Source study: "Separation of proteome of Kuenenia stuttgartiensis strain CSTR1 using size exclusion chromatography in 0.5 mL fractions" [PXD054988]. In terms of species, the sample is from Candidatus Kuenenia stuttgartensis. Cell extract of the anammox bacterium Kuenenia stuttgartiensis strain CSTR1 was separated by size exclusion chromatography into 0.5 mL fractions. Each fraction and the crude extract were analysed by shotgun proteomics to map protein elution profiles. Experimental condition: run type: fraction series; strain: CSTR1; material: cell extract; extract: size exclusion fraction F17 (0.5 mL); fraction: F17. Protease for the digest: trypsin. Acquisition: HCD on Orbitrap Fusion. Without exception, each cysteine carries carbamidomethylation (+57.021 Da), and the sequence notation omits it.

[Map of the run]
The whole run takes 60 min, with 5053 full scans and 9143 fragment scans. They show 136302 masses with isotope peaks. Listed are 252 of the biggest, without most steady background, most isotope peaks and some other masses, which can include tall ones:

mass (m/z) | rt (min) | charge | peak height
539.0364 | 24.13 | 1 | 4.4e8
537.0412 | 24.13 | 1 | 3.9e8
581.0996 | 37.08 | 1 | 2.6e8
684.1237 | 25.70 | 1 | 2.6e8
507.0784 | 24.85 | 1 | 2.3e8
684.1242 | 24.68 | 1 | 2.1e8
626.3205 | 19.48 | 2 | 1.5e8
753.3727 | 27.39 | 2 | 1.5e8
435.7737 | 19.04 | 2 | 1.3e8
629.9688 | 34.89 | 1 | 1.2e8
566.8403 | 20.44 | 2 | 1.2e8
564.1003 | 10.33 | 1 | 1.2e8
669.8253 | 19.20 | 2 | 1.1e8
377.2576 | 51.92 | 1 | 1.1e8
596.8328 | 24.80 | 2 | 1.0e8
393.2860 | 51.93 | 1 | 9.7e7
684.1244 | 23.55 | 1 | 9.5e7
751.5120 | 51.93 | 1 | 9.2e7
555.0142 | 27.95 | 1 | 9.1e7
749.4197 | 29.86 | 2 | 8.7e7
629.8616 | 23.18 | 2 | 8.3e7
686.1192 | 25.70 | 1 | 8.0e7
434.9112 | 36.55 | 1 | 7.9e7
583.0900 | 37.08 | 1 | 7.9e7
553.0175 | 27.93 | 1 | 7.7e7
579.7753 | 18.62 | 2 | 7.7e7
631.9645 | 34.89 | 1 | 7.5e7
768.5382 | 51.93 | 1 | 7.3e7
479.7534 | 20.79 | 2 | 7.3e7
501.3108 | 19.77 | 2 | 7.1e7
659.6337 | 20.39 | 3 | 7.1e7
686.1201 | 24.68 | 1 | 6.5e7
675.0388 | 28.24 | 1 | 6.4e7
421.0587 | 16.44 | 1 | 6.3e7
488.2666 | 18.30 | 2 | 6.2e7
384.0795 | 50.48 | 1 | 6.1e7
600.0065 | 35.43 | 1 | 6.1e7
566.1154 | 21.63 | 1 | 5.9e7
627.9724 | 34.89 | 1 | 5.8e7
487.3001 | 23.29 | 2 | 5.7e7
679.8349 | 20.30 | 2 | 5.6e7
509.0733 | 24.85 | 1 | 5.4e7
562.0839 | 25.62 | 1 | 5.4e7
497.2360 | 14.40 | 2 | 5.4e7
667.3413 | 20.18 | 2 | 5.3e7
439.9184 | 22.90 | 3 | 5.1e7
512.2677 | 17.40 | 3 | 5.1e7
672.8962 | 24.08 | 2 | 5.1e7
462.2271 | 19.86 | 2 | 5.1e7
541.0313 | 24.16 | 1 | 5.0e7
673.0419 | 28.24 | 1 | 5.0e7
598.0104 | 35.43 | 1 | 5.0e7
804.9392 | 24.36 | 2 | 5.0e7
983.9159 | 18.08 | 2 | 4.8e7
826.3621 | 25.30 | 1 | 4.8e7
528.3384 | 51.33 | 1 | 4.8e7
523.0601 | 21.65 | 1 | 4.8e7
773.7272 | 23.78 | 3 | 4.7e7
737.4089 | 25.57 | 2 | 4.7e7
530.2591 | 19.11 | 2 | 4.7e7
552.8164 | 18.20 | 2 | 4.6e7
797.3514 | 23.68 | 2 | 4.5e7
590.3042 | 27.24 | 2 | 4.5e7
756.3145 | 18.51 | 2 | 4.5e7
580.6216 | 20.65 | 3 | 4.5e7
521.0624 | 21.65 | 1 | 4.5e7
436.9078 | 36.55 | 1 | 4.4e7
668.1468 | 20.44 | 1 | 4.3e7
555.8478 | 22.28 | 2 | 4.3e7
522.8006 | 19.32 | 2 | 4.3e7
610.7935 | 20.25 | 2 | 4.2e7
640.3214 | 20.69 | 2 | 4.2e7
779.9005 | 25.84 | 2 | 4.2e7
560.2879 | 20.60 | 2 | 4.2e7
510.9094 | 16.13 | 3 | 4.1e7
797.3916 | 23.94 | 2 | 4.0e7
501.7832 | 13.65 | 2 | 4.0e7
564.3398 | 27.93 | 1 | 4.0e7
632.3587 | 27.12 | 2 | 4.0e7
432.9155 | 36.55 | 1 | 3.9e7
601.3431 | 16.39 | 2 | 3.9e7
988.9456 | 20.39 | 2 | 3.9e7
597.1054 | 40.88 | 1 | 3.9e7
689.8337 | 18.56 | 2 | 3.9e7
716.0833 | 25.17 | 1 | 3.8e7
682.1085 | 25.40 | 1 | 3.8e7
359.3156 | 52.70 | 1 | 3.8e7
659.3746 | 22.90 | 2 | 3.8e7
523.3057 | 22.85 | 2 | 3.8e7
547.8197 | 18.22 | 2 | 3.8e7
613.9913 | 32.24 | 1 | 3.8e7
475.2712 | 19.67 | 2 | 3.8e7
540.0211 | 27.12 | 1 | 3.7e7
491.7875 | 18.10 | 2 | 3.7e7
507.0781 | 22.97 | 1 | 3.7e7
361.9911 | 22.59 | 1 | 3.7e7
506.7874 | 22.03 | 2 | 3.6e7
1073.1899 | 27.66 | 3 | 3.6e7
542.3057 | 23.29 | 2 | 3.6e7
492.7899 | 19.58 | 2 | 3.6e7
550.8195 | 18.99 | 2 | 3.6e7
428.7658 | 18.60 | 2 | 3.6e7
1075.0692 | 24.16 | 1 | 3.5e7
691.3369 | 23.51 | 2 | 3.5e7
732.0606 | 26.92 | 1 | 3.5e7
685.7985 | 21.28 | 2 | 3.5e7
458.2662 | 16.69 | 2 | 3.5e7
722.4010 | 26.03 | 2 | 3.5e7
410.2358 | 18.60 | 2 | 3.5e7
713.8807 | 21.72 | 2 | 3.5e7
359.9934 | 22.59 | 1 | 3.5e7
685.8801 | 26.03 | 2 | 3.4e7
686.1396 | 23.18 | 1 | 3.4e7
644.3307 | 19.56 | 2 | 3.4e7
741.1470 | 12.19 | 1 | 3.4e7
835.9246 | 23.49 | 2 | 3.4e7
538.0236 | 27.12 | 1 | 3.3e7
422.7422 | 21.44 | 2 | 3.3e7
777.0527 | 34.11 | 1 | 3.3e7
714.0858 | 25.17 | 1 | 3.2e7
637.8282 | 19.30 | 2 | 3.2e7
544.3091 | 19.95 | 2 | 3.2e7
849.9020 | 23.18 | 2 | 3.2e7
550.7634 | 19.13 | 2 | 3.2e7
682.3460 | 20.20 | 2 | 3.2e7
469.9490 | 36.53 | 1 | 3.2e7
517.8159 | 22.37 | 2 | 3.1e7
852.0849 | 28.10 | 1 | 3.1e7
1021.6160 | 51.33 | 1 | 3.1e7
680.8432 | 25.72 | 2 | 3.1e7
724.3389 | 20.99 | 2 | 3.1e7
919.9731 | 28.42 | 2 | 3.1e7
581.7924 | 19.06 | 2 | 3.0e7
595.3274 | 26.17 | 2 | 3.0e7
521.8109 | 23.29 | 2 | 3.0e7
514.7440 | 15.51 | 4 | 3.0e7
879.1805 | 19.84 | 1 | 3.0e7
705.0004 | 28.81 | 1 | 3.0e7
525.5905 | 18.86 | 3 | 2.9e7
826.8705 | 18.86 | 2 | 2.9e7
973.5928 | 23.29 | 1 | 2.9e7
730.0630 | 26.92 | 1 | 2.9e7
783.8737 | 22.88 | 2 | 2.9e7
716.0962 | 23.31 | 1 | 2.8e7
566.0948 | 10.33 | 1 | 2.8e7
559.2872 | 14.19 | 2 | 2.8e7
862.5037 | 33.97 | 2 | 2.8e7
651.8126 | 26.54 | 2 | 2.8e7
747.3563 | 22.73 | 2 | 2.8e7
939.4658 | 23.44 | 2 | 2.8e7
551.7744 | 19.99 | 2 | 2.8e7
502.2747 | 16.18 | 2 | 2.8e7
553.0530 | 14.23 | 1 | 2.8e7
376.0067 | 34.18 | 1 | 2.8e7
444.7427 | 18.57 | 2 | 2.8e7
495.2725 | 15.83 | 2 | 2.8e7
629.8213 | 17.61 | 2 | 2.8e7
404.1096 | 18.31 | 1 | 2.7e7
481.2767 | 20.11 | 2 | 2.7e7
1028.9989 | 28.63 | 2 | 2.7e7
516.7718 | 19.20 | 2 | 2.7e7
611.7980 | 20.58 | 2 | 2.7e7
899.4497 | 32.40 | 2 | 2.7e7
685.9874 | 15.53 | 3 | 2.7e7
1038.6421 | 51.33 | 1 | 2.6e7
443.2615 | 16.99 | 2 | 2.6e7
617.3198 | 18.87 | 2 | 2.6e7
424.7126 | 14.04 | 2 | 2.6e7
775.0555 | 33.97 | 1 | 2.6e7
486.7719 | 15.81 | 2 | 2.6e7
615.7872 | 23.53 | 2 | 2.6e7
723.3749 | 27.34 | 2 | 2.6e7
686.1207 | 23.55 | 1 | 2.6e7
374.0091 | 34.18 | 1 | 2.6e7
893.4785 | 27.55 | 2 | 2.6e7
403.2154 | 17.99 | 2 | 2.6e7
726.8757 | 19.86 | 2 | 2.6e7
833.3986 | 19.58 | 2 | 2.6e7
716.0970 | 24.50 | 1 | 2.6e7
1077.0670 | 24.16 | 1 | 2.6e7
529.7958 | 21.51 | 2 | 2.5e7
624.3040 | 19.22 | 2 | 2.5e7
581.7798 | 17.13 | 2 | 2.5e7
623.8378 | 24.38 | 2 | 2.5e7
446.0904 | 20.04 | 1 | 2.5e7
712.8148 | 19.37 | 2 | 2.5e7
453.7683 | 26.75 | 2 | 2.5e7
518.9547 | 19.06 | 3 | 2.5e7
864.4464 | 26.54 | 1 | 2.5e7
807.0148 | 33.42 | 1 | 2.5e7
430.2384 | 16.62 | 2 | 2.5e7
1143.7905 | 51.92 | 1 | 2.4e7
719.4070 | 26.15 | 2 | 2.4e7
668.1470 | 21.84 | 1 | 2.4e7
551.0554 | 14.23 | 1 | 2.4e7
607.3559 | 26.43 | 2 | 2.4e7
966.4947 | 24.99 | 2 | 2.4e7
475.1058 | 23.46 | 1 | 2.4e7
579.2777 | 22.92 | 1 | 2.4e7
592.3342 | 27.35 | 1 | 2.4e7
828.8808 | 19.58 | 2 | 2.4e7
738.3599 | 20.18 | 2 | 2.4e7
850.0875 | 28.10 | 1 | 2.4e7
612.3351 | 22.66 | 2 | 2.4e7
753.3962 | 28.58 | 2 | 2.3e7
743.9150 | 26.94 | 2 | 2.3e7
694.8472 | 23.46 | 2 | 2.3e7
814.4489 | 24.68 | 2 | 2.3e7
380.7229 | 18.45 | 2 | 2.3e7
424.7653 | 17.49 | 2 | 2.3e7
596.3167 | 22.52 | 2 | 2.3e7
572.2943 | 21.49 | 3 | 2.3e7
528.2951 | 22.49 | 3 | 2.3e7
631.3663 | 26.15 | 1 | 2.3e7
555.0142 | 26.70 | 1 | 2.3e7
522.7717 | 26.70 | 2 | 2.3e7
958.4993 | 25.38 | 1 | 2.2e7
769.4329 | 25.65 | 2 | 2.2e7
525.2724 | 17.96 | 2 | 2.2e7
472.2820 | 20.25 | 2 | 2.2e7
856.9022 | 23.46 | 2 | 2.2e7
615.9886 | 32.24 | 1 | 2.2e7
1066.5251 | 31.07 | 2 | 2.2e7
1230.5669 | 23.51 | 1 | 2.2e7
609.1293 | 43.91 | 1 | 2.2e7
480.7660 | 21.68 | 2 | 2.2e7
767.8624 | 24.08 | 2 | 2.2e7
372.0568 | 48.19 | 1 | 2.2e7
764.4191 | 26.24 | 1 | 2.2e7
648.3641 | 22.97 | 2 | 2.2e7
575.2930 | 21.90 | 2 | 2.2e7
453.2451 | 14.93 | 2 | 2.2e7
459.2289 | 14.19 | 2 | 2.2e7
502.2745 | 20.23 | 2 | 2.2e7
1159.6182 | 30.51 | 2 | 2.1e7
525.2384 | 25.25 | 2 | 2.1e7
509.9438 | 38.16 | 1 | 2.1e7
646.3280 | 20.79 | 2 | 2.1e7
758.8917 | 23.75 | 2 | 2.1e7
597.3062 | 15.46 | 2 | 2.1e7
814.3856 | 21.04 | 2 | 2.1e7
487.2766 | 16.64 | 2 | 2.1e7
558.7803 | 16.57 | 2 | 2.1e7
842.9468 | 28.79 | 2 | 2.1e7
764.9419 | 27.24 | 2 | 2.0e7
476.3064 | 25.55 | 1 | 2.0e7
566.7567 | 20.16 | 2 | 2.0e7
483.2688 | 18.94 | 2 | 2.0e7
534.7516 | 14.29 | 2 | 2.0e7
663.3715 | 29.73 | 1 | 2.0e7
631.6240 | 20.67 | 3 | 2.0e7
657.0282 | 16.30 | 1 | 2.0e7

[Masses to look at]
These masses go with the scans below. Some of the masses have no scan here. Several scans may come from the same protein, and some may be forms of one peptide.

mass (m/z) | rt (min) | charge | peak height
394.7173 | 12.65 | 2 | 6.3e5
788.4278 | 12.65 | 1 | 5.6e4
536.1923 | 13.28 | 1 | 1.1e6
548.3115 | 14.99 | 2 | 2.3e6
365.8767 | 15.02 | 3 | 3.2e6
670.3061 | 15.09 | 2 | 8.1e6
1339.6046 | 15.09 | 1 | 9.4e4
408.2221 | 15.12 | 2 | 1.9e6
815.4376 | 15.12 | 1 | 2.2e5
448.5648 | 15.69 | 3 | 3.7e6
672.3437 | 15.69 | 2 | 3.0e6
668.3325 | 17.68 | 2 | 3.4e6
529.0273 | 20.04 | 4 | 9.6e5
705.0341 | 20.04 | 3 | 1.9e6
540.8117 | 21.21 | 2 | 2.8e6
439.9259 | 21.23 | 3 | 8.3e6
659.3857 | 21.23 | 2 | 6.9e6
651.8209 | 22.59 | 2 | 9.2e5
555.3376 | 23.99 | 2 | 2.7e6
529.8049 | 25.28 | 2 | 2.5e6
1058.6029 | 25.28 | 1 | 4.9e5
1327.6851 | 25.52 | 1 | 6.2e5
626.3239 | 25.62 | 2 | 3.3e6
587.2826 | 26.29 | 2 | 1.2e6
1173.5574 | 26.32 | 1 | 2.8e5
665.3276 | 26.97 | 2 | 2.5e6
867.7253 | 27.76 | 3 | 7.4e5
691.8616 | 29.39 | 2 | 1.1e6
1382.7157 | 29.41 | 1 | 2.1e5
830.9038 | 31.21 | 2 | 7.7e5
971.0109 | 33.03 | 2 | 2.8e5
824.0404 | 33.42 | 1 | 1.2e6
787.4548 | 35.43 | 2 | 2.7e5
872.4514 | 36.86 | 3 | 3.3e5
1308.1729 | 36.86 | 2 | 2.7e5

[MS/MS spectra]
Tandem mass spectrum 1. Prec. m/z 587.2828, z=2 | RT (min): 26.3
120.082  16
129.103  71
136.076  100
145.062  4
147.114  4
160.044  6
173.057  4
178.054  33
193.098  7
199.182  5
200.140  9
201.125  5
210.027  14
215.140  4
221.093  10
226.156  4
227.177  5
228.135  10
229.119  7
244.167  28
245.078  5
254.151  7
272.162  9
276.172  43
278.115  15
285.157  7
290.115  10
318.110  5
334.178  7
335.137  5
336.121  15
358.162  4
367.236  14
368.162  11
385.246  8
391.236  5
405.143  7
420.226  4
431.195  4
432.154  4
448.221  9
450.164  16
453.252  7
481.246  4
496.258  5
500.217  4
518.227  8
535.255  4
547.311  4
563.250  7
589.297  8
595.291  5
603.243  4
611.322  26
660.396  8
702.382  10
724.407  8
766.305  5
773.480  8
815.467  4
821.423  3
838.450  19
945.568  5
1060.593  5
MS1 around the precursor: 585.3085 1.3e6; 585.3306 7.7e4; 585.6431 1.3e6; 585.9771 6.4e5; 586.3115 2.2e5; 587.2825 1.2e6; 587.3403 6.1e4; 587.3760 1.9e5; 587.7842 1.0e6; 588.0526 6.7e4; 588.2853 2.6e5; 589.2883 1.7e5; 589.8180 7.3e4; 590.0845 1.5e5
ID: DGYNIGYFKP
Posterior probability: 0.99
Ion assignments: 136.08 (imm Y); 244.17 (y2); 611.32 (y5); 838.45 (y7); 120.08 (imm F); 450.16 (b4); 336.12 (b3); 368.16 (int GYF); 448.22 (int GYNI); 724.41 (y6); 285.16 (int NIG); 563.25 (b5); 334.18 (int IGY); 766.31 (b7-NH3); 391.24 (y3); 496.26 (int GYFK); 318.11 (b3-H2O); 335.14 (int GYN); 173.06 (b2); 603.24 (b6-NH3); 145.06 (a2); 481.25 (int IGYF); 535.26 (a5); 226.16 (y2-H2O); 432.15 (b4-H2O); 821.42 (y7-NH3)

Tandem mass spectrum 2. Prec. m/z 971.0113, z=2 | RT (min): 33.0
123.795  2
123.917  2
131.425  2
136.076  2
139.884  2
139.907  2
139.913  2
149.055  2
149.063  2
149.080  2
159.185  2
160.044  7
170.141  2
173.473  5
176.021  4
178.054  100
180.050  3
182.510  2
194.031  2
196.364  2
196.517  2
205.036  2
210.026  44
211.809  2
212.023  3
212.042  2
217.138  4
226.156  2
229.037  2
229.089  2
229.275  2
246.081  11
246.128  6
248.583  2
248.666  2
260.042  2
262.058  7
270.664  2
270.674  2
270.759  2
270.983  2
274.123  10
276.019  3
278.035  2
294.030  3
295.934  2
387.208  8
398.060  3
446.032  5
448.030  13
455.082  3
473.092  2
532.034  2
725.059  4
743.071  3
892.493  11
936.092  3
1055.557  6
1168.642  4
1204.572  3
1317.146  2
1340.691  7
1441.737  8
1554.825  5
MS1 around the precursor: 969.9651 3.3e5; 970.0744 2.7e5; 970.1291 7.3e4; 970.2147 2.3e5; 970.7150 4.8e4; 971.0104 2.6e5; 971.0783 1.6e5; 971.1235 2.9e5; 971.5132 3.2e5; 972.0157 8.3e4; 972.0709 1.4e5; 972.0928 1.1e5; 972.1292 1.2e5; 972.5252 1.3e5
ID: CLILTGDLYPSYSILGR
Posterior probability: 0.90
Ion assignments: 892.49 (y8); 274.12 (b2); 1441.74 (y13); 387.21 (b3); 1340.69 (y12); 1055.56 (y9); 246.13 (a2); 1554.83 (y14); 1168.64 (y10); 136.08 (imm Y)

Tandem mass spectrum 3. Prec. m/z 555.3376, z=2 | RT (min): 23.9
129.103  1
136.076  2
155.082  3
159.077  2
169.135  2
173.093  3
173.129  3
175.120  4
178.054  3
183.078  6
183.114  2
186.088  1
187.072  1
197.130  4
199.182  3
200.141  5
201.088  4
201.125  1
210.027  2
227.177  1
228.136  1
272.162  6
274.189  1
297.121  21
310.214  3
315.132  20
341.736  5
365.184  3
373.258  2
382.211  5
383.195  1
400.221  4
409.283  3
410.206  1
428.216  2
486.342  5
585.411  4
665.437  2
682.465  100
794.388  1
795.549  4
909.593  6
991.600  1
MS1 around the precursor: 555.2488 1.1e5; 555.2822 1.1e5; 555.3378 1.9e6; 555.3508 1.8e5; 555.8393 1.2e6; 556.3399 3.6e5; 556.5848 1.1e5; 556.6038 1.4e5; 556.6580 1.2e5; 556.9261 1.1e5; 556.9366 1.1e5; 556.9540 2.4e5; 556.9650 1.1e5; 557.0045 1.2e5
ID: EANIPVIVVR
Posterior probability: 0.99
Ion assignments: 682.47 (y6); 297.12 (b3-H2O); 315.13 (b3); 909.59 (y8); 183.08 (b2-H2O); 486.34 (y4); 341.74 (y6^2+); 200.14 (int NI-CO); 585.41 (y5); 201.09 (b2); 400.22 (a4); 197.13 (int PV); 175.12 (y1); 795.55 (y7); 173.09 (a2); 310.21 (int IPV); 409.28 (int PVIV); 169.14 (int PV-CO); 373.26 (y3); 428.22 (b4); 665.44 (y6-NH3); 186.09 (int AN); 410.21 (b4-H2O); 228.14 (int NI); 274.19 (y2)

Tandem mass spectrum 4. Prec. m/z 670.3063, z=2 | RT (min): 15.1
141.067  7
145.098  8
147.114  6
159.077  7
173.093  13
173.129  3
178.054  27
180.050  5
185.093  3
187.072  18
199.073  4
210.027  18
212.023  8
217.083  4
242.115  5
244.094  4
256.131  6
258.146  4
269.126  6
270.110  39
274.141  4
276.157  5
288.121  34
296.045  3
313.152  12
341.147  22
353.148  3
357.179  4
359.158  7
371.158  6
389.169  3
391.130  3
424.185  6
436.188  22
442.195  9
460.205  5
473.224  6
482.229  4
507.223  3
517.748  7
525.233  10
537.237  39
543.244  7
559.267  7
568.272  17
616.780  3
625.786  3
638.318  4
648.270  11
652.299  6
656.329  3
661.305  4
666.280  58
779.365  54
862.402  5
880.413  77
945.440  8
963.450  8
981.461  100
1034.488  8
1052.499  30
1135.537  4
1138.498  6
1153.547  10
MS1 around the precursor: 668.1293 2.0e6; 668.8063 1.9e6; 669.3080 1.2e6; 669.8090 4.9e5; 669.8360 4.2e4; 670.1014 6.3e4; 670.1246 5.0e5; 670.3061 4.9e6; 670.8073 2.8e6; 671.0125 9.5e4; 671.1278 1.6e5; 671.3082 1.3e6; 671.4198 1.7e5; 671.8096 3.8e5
ID: ADTATTIETCEK
Posterior probability: 0.99
Ion assignments: 981.46 (y8); 880.41 (y7); 666.28 (y5); 779.37 (y6); 270.11 (b3-H2O); 537.24 (y4); 288.12 (b3); 1052.50 (y9); 341.15 (b4-H2O); 436.19 (y3); 187.07 (b2); 568.27 (y10-H2O^2+); 173.09 (int TA); 648.27 (y5-H2O); 1153.55 (y10); 442.20 (b5-H2O); 963.45 (y8-H2O); 1034.49 (y9-H2O); 145.10 (int TA-CO); 543.24 (b6-H2O); 159.08 (a2); 517.75 (y9-H2O^2+); 359.16 (b4); 256.13 (int TAT-H2O); 147.11 (y1); 862.40 (y7-H2O); 460.21 (b5); 276.16 (y2); 217.08 (int DT); 274.14 (int TAT); 258.15 (y2-H2O); 661.31 (precursor-H2O^2+); 199.07 (int DT-H2O); 482.23 (y8-H2O^2+); 1135.54 (y10-H2O); 625.79 (y11-H2O^2+); 391.13 (int ETC); 656.33 (b7-H2O); 389.17 (int DTAT)

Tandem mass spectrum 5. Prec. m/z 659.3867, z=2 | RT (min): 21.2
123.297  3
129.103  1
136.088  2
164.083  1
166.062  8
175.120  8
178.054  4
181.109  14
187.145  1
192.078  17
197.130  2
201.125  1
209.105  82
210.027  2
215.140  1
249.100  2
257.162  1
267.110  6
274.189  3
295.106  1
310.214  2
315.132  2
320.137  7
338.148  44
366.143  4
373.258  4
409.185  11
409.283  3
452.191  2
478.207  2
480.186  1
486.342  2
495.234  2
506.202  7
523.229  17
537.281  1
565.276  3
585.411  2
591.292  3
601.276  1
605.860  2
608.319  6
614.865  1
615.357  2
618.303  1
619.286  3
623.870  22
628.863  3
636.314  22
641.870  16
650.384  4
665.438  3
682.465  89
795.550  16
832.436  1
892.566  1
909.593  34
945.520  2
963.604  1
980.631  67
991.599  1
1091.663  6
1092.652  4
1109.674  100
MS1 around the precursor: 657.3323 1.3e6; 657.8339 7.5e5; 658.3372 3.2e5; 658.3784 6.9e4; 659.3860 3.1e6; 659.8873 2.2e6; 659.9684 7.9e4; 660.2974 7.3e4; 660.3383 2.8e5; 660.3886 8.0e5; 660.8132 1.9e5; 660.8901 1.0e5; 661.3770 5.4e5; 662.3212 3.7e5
Against scan 3, the neutral mass is about 208.10 Da heavier. Shared peaks include scan 3's y1, y2, y3, y4, y5, y6, y7 and y8. Shifted by that mass: scan 3's b2 to 409.19 (b4 here), b3 to 523.23 (b5 here), b4 to 636.31 (b6 here).
ID: AHEANIPVIVVR
Posterior probability: 0.99
Ion assignments: 1109.67 (y10); 682.47 (y6); 209.11 (b2); 980.63 (y9); 338.15 (b3); 909.59 (y8); 623.87 (y11^2+); 636.31 (b6); 523.23 (b5); 795.55 (y7); 181.11 (a2); 409.19 (b4); 175.12 (y1); 320.14 (b3-H2O); 506.20 (b5-NH3); 267.11 (int HE); 608.32 (a6); 1091.66 (y10-H2O); 650.38 (precursor-H2O^2+); 1092.65 (y10-NH3); 373.26 (y3); 619.29 (b6-NH3); 665.44 (y6-NH3); 409.28 (int PVIV); 274.19 (y2); 486.34 (y4); 310.21 (int IPV); 495.23 (a5); 197.13 (int PV); 585.41 (y5); 452.19 (int HEAN); 249.10 (int HE-H2O); 315.13 (int EAN); 615.36 (y11-NH3^2+); 945.52 (b9); 963.60 (y9-NH3); 832.44 (b8); 257.16 (y2-NH3); 618.30 (b6-H2O); 892.57 (y8-NH3); 614.87 (y11-H2O^2+)

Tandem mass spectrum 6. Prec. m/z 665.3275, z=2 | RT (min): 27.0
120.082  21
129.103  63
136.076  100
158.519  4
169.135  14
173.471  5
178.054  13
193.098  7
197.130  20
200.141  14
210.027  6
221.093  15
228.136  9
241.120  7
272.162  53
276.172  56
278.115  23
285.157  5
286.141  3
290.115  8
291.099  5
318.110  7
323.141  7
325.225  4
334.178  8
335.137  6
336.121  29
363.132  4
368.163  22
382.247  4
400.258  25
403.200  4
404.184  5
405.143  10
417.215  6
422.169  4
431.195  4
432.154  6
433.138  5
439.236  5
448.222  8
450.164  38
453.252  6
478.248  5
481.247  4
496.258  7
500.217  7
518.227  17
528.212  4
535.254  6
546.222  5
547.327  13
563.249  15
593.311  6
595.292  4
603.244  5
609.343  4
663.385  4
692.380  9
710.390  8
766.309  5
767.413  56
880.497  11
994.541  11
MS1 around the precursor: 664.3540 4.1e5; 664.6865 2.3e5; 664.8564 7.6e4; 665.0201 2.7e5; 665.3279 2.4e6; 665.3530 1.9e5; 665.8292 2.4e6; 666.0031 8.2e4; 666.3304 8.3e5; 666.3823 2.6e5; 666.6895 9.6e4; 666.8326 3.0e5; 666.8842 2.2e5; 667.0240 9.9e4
Relative to scan 1, the neutral mass is about 156.09 Da heavier. Shared peaks include that scan's b3, b4 and b5. Shifted by that mass: that scan's y2 to 400.26 (y4 here), y3 to 547.33 (y5 here), y5 to 767.41 (y7 here), y6 to 880.50 (y8 here), y7 to 994.54 (y9 here).
ID: DGYNIGYFKPVG
Posterior probability: 0.99
Ion assignments: 136.08 (imm Y); 276.17 (int FK); 767.41 (y7); 272.16 (y3); 450.16 (b4); 336.12 (b3); 400.26 (y4); 278.12 (int YN); 368.16 (int GYF); 120.08 (imm F); 197.13 (int PV); 563.25 (b5); 221.09 (int GY); 200.14 (int NI-CO); 169.14 (int PV-CO); 547.33 (y5); 880.50 (y8); 994.54 (y9); 228.14 (int NI); 334.18 (int IGY); 710.39 (y6); 448.22 (int GYNI); 318.11 (b3-H2O); 193.10 (int GY-CO); 496.26 (int GYFK); 432.15 (b4-H2O); 335.14 (int GYN); 535.25 (a5); 433.14 (b4-NH3); 285.16 (int NIG); 603.24 (b6-NH3); 439.24 (int YFK); 546.22 (b5-NH3); 766.31 (b7-NH3); 422.17 (a4); 382.25 (y4-H2O); 325.23 (int KPV); 481.25 (int IGYF)

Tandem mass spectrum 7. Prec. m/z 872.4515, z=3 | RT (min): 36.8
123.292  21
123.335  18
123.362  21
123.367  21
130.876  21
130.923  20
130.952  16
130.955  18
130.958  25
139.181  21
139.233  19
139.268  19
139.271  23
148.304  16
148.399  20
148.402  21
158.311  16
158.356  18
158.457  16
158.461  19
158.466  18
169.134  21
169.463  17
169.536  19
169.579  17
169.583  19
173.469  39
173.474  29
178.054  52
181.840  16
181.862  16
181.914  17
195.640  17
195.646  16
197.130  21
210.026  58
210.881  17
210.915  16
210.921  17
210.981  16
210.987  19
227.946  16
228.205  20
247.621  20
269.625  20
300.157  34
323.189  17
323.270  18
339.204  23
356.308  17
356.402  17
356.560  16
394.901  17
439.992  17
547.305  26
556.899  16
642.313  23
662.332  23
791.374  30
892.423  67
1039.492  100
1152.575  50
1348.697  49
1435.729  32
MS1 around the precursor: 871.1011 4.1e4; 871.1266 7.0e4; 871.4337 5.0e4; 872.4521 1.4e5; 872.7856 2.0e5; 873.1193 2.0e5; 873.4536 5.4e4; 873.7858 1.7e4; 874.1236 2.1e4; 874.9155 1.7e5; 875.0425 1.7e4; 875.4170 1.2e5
ID: ALDVNEPLQSISPVIFTEDMLQR
Posterior probability: 0.90
Ion assignments: 1039.49 (y8); 892.42 (y7); 1152.58 (y9); 1348.70 (y11); 300.16 (b3); 1435.73 (y12); 791.37 (y6); 547.31 (y4); 662.33 (y5); 339.20 (int PLQ); 642.31 (b6)

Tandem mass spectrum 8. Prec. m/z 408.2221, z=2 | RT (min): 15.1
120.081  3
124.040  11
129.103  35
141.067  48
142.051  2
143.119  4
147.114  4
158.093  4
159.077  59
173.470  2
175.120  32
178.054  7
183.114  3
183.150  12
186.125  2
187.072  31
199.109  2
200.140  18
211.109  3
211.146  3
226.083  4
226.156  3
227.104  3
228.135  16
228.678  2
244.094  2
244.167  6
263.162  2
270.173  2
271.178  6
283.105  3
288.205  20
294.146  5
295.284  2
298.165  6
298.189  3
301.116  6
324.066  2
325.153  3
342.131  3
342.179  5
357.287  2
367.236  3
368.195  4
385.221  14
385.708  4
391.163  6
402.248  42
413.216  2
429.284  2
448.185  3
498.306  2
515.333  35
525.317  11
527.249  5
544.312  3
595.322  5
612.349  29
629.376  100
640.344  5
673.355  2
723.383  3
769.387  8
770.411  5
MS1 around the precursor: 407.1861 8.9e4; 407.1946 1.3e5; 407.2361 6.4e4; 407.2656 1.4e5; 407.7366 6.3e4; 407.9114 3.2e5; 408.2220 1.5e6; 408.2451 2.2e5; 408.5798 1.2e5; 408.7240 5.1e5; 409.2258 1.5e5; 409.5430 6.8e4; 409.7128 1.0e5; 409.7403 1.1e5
ID: GENLNIR
Posterior probability: 0.99
Ion assignments: 629.38 (y5); 159.08 (a2); 402.25 (y3); 515.33 (y4); 175.12 (y1); 187.07 (b2); 612.35 (y5-NH3); 288.21 (y2); 200.14 (int NL-CO); 228.14 (int NL); 385.22 (y3-NH3); 271.18 (y2-NH3); 301.12 (b3); 342.18 (int NLN); 158.09 (y1-NH3); 226.08 (int EN-H2O); 283.11 (b3-H2O); 498.31 (y4-NH3); 244.09 (int EN)

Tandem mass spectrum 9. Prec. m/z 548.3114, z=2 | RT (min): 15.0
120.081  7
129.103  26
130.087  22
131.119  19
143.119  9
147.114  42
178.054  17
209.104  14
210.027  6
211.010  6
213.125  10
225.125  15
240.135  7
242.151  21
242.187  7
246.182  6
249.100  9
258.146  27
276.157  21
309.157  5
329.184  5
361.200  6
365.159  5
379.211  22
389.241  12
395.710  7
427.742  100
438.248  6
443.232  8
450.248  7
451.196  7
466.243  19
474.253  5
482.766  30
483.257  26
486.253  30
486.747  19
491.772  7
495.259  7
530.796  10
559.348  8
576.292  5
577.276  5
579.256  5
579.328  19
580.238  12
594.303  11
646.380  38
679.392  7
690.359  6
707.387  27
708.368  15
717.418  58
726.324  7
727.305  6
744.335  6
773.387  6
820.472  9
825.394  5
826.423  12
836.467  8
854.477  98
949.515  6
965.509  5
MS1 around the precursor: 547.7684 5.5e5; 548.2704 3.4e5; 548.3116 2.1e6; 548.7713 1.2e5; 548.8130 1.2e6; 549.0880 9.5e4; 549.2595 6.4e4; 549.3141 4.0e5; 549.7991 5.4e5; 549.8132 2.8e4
ID: IQHASGIIEK
Posterior probability: 0.99
Ion assignments: 427.74 (y8^2+); 854.48 (y8); 717.42 (y7); 147.11 (y1); 646.38 (y6); 482.77 (y9-H2O^2+); 707.39 (b7); 258.15 (y2-H2O); 483.26 (y9-NH3^2+); 129.10 (y1-H2O); 379.21 (b3); 130.09 (y1-NH3); 276.16 (y2); 242.15 (b2); 225.13 (b2-NH3); 209.10 (int HA); 389.24 (y3); 594.30 (b6); 820.47 (b8); 559.35 (y5); 836.47 (y8-H2O); 491.77 (y9^2+); 679.39 (a7); 450.25 (b4); 949.52 (b9); 690.36 (b7-NH3); 361.20 (b3-H2O); 329.18 (int ASGI); 965.51 (y9-NH3); 577.28 (b6-NH3); 576.29 (b6-H2O)

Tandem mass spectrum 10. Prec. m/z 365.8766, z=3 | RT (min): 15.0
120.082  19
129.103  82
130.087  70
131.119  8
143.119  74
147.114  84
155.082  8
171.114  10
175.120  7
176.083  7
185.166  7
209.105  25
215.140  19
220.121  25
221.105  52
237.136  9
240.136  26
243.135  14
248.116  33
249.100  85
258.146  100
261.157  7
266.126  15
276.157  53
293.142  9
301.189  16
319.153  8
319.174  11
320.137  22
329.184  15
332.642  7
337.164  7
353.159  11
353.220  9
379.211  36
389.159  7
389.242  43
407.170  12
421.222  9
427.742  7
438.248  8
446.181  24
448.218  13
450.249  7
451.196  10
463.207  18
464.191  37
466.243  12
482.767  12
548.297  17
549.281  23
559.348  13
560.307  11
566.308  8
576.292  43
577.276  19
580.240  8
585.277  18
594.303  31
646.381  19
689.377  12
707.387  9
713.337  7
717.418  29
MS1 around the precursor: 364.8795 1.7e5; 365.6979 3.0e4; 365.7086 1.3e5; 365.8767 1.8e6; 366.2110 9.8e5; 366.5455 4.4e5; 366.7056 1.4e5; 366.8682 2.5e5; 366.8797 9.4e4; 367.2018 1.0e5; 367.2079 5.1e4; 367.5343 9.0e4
The same neutral mass as scan 9, at another charge and at about the same time. Recurring here: that scan's b7, y1, y2, y3, y5, y6, y7 and y8^2+.
ID: IQHASGIIEK
Posterior probability: 0.99
Ion assignments: 258.15 (y2-H2O); 147.11 (y1); 129.10 (y1-H2O); 130.09 (y1-NH3); 276.16 (y2); 389.24 (y3); 576.29 (b6-H2O); 379.21 (b3); 594.30 (b6); 717.42 (y7); 646.38 (y6); 577.28 (b6-NH3); 329.18 (int ASGI); 559.35 (y5); 689.38 (b7-H2O); 482.77 (y9-H2O^2+); 353.16 (int HASG); 707.39 (b7); 566.31 (a6); 427.74 (y8^2+); 337.16 (int QHA); 450.25 (b4)

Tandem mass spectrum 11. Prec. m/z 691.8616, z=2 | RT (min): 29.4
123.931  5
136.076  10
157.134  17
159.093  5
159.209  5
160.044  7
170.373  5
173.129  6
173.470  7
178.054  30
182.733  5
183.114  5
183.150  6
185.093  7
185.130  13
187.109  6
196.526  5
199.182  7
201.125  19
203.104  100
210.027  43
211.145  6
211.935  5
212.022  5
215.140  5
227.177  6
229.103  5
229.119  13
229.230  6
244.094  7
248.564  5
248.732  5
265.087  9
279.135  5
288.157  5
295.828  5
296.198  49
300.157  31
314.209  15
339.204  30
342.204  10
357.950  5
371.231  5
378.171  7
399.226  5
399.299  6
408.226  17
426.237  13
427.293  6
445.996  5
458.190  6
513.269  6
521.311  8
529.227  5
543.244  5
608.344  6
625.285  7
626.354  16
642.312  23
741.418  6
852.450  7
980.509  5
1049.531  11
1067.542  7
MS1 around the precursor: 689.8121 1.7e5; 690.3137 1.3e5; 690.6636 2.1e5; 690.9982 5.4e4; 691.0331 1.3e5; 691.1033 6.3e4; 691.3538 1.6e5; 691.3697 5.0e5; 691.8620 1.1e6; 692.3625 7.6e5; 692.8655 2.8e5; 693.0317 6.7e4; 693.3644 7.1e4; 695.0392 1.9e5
Compared with scan 7, the neutral mass is about 1232.62 Da lighter. Recurring here: scan 7's b3 and b6. Moved by the same mass: scan 7's y12 to 203.10 (y2 here).
ID: ALDVNEPLQSISP
Posterior probability: 0.99
Ion assignments: 203.10 (y2); 300.16 (b3); 339.20 (int PLQ); 642.31 (b6); 157.13 (a2); 626.35 (y6-H2O); 185.13 (b2); 426.24 (int PLQS); 1049.53 (b10-H2O); 852.45 (b8); 1067.54 (b10); 185.09 (y2-H2O); 625.29 (b6-NH3); 458.19 (int DVNE); 513.27 (b5); 741.42 (y7); 980.51 (b9); 371.23 (a4); 399.23 (b4); 288.16 (int SIS)

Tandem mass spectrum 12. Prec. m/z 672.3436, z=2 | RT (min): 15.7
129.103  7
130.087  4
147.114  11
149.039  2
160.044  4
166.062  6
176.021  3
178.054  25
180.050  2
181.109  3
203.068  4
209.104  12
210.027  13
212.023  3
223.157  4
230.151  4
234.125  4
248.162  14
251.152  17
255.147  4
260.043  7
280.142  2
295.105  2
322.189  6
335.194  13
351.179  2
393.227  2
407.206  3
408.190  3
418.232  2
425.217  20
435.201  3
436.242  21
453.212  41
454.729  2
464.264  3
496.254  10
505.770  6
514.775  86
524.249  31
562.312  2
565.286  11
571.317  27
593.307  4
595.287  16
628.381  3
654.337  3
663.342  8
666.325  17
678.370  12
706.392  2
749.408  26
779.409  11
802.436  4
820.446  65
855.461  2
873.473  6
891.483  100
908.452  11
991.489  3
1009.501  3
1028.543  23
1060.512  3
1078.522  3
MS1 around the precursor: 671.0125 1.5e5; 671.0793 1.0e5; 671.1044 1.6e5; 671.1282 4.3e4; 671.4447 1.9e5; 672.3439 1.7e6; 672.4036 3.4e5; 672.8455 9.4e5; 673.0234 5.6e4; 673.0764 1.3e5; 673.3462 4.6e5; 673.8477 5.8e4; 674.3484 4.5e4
ID: SDIHAAALETSTK
Posterior probability: 0.99
Ion assignments: 891.48 (y9); 514.78 (y10^2+); 820.45 (y8); 453.21 (b4); 524.25 (b5); 571.32 (y11^2+); 749.41 (y7); 1028.54 (y10); 436.24 (y4); 425.22 (a4); 666.33 (b7); 251.15 (int IH); 595.29 (b6); 248.16 (y2); 335.19 (y3); 209.10 (int HA); 678.37 (y6); 565.29 (y5); 779.41 (b8); 908.45 (b9); 147.11 (y1); 496.25 (a5); 663.34 (precursor-H2O^2+); 129.10 (y1-H2O); 873.47 (y9-H2O); 505.77 (y10-H2O^2+); 322.19 (int IHA); 130.09 (y1-NH3); 223.16 (int IH-CO); 802.44 (y8-H2O); 230.15 (y2-H2O); 203.07 (b2); 991.49 (b10-H2O); 1009.50 (b10); 1078.52 (b11-H2O); 181.11 (int HA-CO); 435.20 (b4-H2O); 562.31 (y11-H2O^2+); 393.23 (int IHAA); 454.73 (b9^2+); 351.18 (int HAAA); 418.23 (y4-H2O); 280.14 (int HAA)

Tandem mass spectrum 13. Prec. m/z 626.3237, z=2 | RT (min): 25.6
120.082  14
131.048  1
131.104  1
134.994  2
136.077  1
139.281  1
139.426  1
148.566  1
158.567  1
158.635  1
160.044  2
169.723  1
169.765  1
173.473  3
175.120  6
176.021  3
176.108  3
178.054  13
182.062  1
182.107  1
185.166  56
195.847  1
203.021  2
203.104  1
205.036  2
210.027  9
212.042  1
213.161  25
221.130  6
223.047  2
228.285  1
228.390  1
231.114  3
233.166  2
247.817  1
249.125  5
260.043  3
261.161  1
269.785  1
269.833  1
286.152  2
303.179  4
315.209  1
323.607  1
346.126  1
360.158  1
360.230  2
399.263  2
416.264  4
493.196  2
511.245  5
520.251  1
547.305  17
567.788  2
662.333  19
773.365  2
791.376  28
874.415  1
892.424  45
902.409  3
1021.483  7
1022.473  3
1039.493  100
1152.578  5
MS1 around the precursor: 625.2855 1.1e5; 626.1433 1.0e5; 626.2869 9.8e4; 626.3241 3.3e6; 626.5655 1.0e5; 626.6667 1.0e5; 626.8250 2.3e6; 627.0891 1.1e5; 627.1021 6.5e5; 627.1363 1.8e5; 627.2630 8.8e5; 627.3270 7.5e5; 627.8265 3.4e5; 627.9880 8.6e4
Against scan 7, the neutral mass is about 1363.70 Da lighter. Recurring here: scan 7's y4, y5, y6, y7, y8 and y9.
ID: VIFTEDMLQR
Posterior probability: 0.99
Ion assignments: 1039.49 (y8); 185.17 (a2); 892.42 (y7); 791.38 (y6); 213.16 (b2); 662.33 (y5); 547.31 (y4); 120.08 (imm F); 1021.48 (y8-H2O); 221.13 (int FT-CO); 175.12 (y1); 249.13 (int FT); 511.25 (y8-H2O^2+); 1152.58 (y9); 416.26 (y3); 303.18 (y2); 1022.47 (y8-NH3); 231.11 (int FT-H2O); 233.17 (int IF-CO); 773.37 (y6-H2O); 567.79 (y9-H2O^2+); 360.23 (b3); 493.20 (int FTED); 286.15 (y2-NH3); 261.16 (int IF); 874.42 (y7-H2O); 520.25 (y8^2+); 360.16 (int DML); 346.13 (int TED)

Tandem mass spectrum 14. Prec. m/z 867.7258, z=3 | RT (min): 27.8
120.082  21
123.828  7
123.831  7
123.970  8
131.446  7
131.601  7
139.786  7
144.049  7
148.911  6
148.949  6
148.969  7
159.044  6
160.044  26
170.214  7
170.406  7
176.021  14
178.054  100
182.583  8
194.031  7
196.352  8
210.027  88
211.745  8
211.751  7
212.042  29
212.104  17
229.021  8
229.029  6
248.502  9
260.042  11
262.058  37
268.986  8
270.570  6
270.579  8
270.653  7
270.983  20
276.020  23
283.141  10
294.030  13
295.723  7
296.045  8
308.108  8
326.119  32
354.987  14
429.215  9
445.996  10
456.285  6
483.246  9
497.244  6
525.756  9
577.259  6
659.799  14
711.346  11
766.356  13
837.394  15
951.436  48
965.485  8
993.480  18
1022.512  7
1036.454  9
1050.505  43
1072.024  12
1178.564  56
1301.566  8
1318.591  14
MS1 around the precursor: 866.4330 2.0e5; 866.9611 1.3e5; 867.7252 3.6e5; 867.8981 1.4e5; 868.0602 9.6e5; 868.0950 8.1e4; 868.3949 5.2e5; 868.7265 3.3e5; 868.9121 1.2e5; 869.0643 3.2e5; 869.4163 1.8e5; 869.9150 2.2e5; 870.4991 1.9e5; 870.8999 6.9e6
ID: not identified

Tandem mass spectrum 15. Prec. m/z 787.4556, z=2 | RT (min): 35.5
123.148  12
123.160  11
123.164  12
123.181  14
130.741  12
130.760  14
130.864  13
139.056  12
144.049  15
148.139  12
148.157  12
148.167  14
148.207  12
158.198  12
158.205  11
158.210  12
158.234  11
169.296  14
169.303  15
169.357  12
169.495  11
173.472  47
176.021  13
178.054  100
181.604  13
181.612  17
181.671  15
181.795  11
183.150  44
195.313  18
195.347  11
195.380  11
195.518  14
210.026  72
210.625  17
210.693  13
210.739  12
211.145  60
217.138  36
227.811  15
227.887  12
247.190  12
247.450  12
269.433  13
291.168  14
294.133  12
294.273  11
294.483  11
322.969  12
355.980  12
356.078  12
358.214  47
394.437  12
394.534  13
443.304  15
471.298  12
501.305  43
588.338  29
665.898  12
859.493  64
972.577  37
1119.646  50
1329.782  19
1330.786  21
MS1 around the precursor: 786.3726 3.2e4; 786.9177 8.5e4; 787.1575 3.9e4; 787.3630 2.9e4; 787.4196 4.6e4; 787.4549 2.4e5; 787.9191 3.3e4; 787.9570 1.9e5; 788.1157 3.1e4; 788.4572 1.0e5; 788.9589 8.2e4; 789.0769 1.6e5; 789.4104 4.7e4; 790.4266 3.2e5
ID: MIPLFIASLSPLSGK
Posterior probability: 0.99
Ion assignments: 859.49 (y9); 1119.65 (y11); 358.21 (int PLF); 501.31 (y5); 972.58 (y10); 217.14 (a2); 588.34 (y6); 1330.79 (y13 13C); 1329.78 (y13); 291.17 (y3); 471.30 (int IPLF)

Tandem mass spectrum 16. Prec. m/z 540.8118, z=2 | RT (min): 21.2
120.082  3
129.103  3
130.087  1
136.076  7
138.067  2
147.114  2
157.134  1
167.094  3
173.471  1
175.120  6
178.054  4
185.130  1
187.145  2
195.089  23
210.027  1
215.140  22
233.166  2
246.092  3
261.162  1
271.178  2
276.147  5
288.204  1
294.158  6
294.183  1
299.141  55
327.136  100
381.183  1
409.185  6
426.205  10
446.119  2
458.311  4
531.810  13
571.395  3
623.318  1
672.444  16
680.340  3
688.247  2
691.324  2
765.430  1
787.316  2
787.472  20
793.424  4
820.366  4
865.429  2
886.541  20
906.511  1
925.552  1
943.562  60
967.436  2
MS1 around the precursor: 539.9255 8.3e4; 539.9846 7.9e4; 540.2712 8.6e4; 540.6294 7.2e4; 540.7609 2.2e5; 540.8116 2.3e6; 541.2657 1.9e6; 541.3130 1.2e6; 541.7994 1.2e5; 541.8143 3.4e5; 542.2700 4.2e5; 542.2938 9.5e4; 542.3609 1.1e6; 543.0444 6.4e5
ID: HGVDTLGIIR
Posterior probability: 0.99
Ion assignments: 943.56 (y9); 195.09 (b2); 215.14 (int TL); 886.54 (y8); 787.47 (y7); 672.44 (y6); 531.81 (precursor-H2O^2+); 175.12 (y1); 294.16 (b3); 409.19 (b4); 276.15 (b3-H2O); 793.42 (b8); 458.31 (y4); 167.09 (a2); 571.40 (y5); 680.34 (b7); 187.15 (int TL-CO); 271.18 (y2-NH3); 623.32 (b6); 925.55 (y9-H2O); 906.51 (b9); 288.20 (y2); 765.43 (a8)

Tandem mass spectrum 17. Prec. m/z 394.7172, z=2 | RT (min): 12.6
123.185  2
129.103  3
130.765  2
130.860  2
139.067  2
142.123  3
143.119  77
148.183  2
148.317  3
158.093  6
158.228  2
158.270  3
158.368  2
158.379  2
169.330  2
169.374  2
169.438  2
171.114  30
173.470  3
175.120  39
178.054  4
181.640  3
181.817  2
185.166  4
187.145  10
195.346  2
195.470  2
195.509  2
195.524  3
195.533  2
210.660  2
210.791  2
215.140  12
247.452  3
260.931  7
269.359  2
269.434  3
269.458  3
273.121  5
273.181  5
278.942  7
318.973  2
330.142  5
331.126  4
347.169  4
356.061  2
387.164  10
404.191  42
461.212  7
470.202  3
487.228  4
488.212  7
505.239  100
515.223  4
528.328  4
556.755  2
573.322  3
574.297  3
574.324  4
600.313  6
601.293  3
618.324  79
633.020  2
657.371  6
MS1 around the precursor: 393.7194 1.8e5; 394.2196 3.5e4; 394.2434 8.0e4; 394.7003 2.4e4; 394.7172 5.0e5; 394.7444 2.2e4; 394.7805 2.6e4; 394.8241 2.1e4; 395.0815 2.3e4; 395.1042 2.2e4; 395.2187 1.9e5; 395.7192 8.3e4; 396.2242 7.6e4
ID: AVITGGDR
Posterior probability: 0.95
Ion assignments: 505.24 (y5); 618.32 (y6); 143.12 (a2); 404.19 (y4); 175.12 (y1); 171.11 (b2); 215.14 (int IT); 387.16 (y4-NH3); 187.15 (int IT-CO); 488.21 (y5-NH3); 158.09 (y1-NH3); 600.31 (y6-H2O); 330.14 (y3-NH3); 273.12 (y2-NH3); 487.23 (y5-H2O); 331.13 (int TGGD); 347.17 (y3); 601.29 (y6-NH3)

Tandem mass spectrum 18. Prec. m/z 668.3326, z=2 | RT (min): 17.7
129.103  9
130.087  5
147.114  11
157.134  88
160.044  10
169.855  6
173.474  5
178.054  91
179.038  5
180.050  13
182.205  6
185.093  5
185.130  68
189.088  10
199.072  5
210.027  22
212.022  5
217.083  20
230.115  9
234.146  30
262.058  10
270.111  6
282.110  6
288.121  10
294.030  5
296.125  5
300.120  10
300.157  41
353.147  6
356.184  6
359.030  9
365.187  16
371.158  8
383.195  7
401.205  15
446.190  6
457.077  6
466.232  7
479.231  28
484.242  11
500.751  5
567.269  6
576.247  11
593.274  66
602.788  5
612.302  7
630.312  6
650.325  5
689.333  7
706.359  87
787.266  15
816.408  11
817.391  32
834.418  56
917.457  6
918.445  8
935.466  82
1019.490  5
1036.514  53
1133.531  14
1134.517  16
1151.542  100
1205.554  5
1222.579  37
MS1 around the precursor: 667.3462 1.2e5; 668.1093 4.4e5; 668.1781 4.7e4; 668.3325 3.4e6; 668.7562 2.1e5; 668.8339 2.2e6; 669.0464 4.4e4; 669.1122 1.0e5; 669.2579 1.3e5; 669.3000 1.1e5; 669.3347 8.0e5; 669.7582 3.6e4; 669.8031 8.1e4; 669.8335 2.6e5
ID: LADTTQLNNMSK
Posterior probability: 0.99
Ion assignments: 1151.54 (y10); 157.13 (a2); 706.36 (y6); 935.47 (y8); 185.13 (b2); 593.27 (y5); 834.42 (y7); 1036.51 (y9); 300.16 (b3); 1222.58 (y11); 817.39 (y7-NH3); 234.15 (y2); 479.23 (y4); 217.08 (int DT); 1134.52 (y10-NH3); 365.19 (y3); 401.21 (b4); 1133.53 (y10-H2O); 484.24 (b5-H2O); 147.11 (y1); 576.25 (y5-NH3); 816.41 (y7-H2O); 189.09 (int DT-CO); 288.12 (int ADT); 129.10 (y1-H2O); 230.12 (int TQ); 918.45 (y8-NH3); 383.20 (b4-H2O); 689.33 (y6-NH3); 612.30 (b6-H2O); 630.31 (b6); 567.27 (y10-H2O^2+); 270.11 (int ADT-H2O); 917.46 (y8-H2O); 446.19 (int DTTQ); 1019.49 (y9-NH3); 602.79 (y11-H2O^2+); 1205.55 (y11-NH3); 130.09 (y1-NH3); 199.07 (int DT-H2O)

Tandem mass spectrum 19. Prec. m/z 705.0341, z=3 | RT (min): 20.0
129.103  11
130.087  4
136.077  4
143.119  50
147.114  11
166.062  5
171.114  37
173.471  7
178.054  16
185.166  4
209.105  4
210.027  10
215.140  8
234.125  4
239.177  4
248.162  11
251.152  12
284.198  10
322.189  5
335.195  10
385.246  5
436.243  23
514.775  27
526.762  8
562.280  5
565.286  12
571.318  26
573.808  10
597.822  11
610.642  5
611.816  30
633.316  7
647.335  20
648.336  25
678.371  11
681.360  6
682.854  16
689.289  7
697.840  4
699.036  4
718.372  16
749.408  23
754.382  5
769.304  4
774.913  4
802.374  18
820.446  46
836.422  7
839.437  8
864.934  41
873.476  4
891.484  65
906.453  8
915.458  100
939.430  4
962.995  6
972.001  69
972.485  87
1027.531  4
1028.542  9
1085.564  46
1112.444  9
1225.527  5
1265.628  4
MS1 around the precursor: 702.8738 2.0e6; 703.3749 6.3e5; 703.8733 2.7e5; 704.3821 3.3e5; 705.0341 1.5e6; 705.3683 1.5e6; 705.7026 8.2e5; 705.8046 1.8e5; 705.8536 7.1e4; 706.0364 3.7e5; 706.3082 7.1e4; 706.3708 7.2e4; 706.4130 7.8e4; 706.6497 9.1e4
Relative to scan 12, this peptide measures about 769.41 Da heavier. The peaks in common include that scan's y5, y6, y7, y8, y9, y10, y10^2+ and y11^2+. Moved by the same mass, divided by the ion's charge: that scan's b2 to 972.49 (b10 here), b9^2+ to 839.44 (b17^2+ here).
ID: AVITGGDRSDIHAAALETSTK
Posterior probability: 0.99
Ion assignments: 915.46 (y18^2+); 972.49 (b10); 972.00 (y19^2+); 891.48 (y9); 143.12 (a2); 1085.56 (b11); 820.45 (y8); 864.93 (y17^2+); 171.11 (b2); 611.82 (b12^2+); 514.78 (y10^2+); 571.32 (y11^2+); 648.34 (y19^3+); 749.41 (y7); 436.24 (y4); 647.34 (b13^2+); 718.37 (b15^2+); 682.85 (b14^2+); 251.15 (int IH); 565.29 (y5); 147.11 (y1); 678.37 (y6); 129.10 (y1-H2O); 248.16 (y2); 284.20 (b3); 335.20 (y3); 1028.54 (y10); 839.44 (b17^2+); 215.14 (int IT); 906.45 (y18-H2O^2+); 836.42 (y16^2+); 681.36 (y20^3+); 963.00 (y19-H2O^2+); 610.64 (y18^3+); 385.25 (b4); 322.19 (int IHA); 774.91 (b16^2+); 209.11 (int HA); 130.09 (y1-NH3); 699.04 (precursor-H2O^3+); 873.48 (y9-H2O)

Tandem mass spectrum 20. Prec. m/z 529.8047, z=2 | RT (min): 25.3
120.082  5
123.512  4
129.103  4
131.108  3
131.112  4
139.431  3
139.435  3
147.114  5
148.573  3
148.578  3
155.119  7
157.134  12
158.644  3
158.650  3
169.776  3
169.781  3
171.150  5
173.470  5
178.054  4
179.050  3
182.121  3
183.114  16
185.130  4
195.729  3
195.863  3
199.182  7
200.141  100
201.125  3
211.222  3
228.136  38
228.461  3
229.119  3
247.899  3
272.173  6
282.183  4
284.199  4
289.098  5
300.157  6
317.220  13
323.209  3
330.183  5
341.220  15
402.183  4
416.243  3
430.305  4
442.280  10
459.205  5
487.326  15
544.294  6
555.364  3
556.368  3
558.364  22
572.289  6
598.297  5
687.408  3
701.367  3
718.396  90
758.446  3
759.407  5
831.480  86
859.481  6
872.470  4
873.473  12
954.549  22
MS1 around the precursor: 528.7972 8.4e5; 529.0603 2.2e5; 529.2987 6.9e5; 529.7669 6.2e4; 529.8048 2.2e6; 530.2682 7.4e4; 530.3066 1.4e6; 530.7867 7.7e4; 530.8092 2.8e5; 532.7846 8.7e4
ID: NLICAGLGLK
Posterior probability: 0.99
Ion assignments: 200.14 (a2); 718.40 (y7); 831.48 (y8); 228.14 (b2); 558.36 (y6); 487.33 (y5); 341.22 (b3); 317.22 (y3); 572.29 (b5); 544.29 (a5); 147.11 (y1); 289.10 (int CAG); 430.31 (y4); 402.18 (int ICAG); 284.20 (int LGL); 129.10 (y1-H2O); 701.37 (y7-NH3); 416.24 (y8^2+); 323.21 (b3-H2O)
Likely co-fragmented peptide: AIDAMIPIGR [z=2] - 185.13 (b2); 300.16 (b3); 442.28 (y4); 555.36 (y5); 872.47 (y8)

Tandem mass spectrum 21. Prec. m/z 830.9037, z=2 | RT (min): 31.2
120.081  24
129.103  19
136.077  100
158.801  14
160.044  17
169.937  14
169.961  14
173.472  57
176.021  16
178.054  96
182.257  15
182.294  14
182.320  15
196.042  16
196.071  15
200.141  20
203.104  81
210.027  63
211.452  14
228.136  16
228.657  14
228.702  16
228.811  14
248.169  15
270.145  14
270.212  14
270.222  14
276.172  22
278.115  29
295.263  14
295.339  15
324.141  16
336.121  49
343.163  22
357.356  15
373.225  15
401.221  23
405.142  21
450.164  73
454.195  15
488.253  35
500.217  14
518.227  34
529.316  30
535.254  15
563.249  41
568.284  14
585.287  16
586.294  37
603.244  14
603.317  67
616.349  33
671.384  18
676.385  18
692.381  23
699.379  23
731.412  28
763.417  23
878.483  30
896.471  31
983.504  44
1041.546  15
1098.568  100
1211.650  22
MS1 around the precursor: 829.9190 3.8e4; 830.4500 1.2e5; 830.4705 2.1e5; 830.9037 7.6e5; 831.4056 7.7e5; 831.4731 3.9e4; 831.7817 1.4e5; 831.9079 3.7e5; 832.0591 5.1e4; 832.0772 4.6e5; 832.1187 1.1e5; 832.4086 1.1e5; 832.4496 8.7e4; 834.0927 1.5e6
Relative to scan 6, this peptide measures about 331.15 Da heavier. Recurring here: scan 6's b3, b4 and b5. Shifted by that mass: that scan's y3 to 603.32 (y6 here), y4 to 731.41 (y7 here), y5 to 878.48 (y8 here), y6 to 1041.55 (y9 here), y7 to 1098.57 (y10 here).
ID: DGYNIGYFKPVGFSP
Posterior probability: 0.99
Ion assignments: 1098.57 (y10); 136.08 (imm Y); 203.10 (y2); 450.16 (b4); 603.32 (y6); 336.12 (b3); 563.25 (b5); 488.25 (y5-H2O); 878.48 (y8); 731.41 (y7); 120.08 (imm F); 401.22 (int PVGF); 1211.65 (y11); 535.25 (a5); 373.23 (int FKP); 1041.55 (y9); 603.24 (b6-NH3)

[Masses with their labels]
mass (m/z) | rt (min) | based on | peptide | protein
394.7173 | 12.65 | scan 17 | AVITGGDR | pta
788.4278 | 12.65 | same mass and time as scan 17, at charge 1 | AVITGGDR | pta
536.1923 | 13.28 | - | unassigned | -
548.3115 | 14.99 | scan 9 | IQHASGIIEK | pta
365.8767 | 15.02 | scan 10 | IQHASGIIEK | pta
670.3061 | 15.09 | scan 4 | ADTATTIETCEK | pta
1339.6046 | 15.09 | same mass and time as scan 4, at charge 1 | ADTATTIETCEK | pta
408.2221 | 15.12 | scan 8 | GENLNIR | pta
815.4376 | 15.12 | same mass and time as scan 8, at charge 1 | GENLNIR | pta
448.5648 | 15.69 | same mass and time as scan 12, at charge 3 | SDIHAAALETSTK | pta
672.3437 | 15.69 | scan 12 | SDIHAAALETSTK | pta
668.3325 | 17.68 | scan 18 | LADTTQLNNMSK | pta
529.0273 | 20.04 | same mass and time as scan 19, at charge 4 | AVITGGDRSDIHAAALETSTK | pta
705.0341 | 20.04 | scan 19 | AVITGGDRSDIHAAALETSTK | pta
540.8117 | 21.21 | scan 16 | HGVDTLGIIR | pta
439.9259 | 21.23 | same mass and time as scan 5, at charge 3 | AHEANIPVIVVR | pta
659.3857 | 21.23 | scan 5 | AHEANIPVIVVR | pta
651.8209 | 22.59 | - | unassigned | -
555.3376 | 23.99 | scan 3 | EANIPVIVVR | pta
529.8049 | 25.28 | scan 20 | NLICAGLGLK | pta
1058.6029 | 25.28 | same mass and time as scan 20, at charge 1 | NLICAGLGLK | pta
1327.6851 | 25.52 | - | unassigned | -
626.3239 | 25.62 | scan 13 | VIFTEDMLQR | pta
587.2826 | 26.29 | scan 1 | DGYNIGYFKP | pta
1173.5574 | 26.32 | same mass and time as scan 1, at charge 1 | DGYNIGYFKP | pta
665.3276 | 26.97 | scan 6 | DGYNIGYFKPVG | pta
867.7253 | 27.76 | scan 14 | unassigned | -
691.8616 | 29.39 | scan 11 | ALDVNEPLQSISP | pta
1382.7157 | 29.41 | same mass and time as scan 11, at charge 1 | ALDVNEPLQSISP | pta
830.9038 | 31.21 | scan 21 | DGYNIGYFKPVGFSP | pta
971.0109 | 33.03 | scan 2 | CLILTGDLYPSYSILGR | pta
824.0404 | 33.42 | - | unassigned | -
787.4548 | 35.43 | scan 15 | MIPLFIASLSPLSGK | pta
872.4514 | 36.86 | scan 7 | ALDVNEPLQSISPVIFTEDMLQR | pta
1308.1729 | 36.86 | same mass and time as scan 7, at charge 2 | ALDVNEPLQSISPVIFTEDMLQR | pta

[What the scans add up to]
- Scans 1, 2, 3, 4, 5, 6, 7, 8, 9, 10, 11, 12, 13, 15, 16, 17, 18, 19, 20 and 21: 19 peptides of Hypothetical phosphotransacetylase protein (pta, Q1Q1N4, Kuenenia stuttgartiensis). These scans cover residues 1-25, 29-43, 61-83, 87-93, 193-202 and 258-341 of its 356 residues.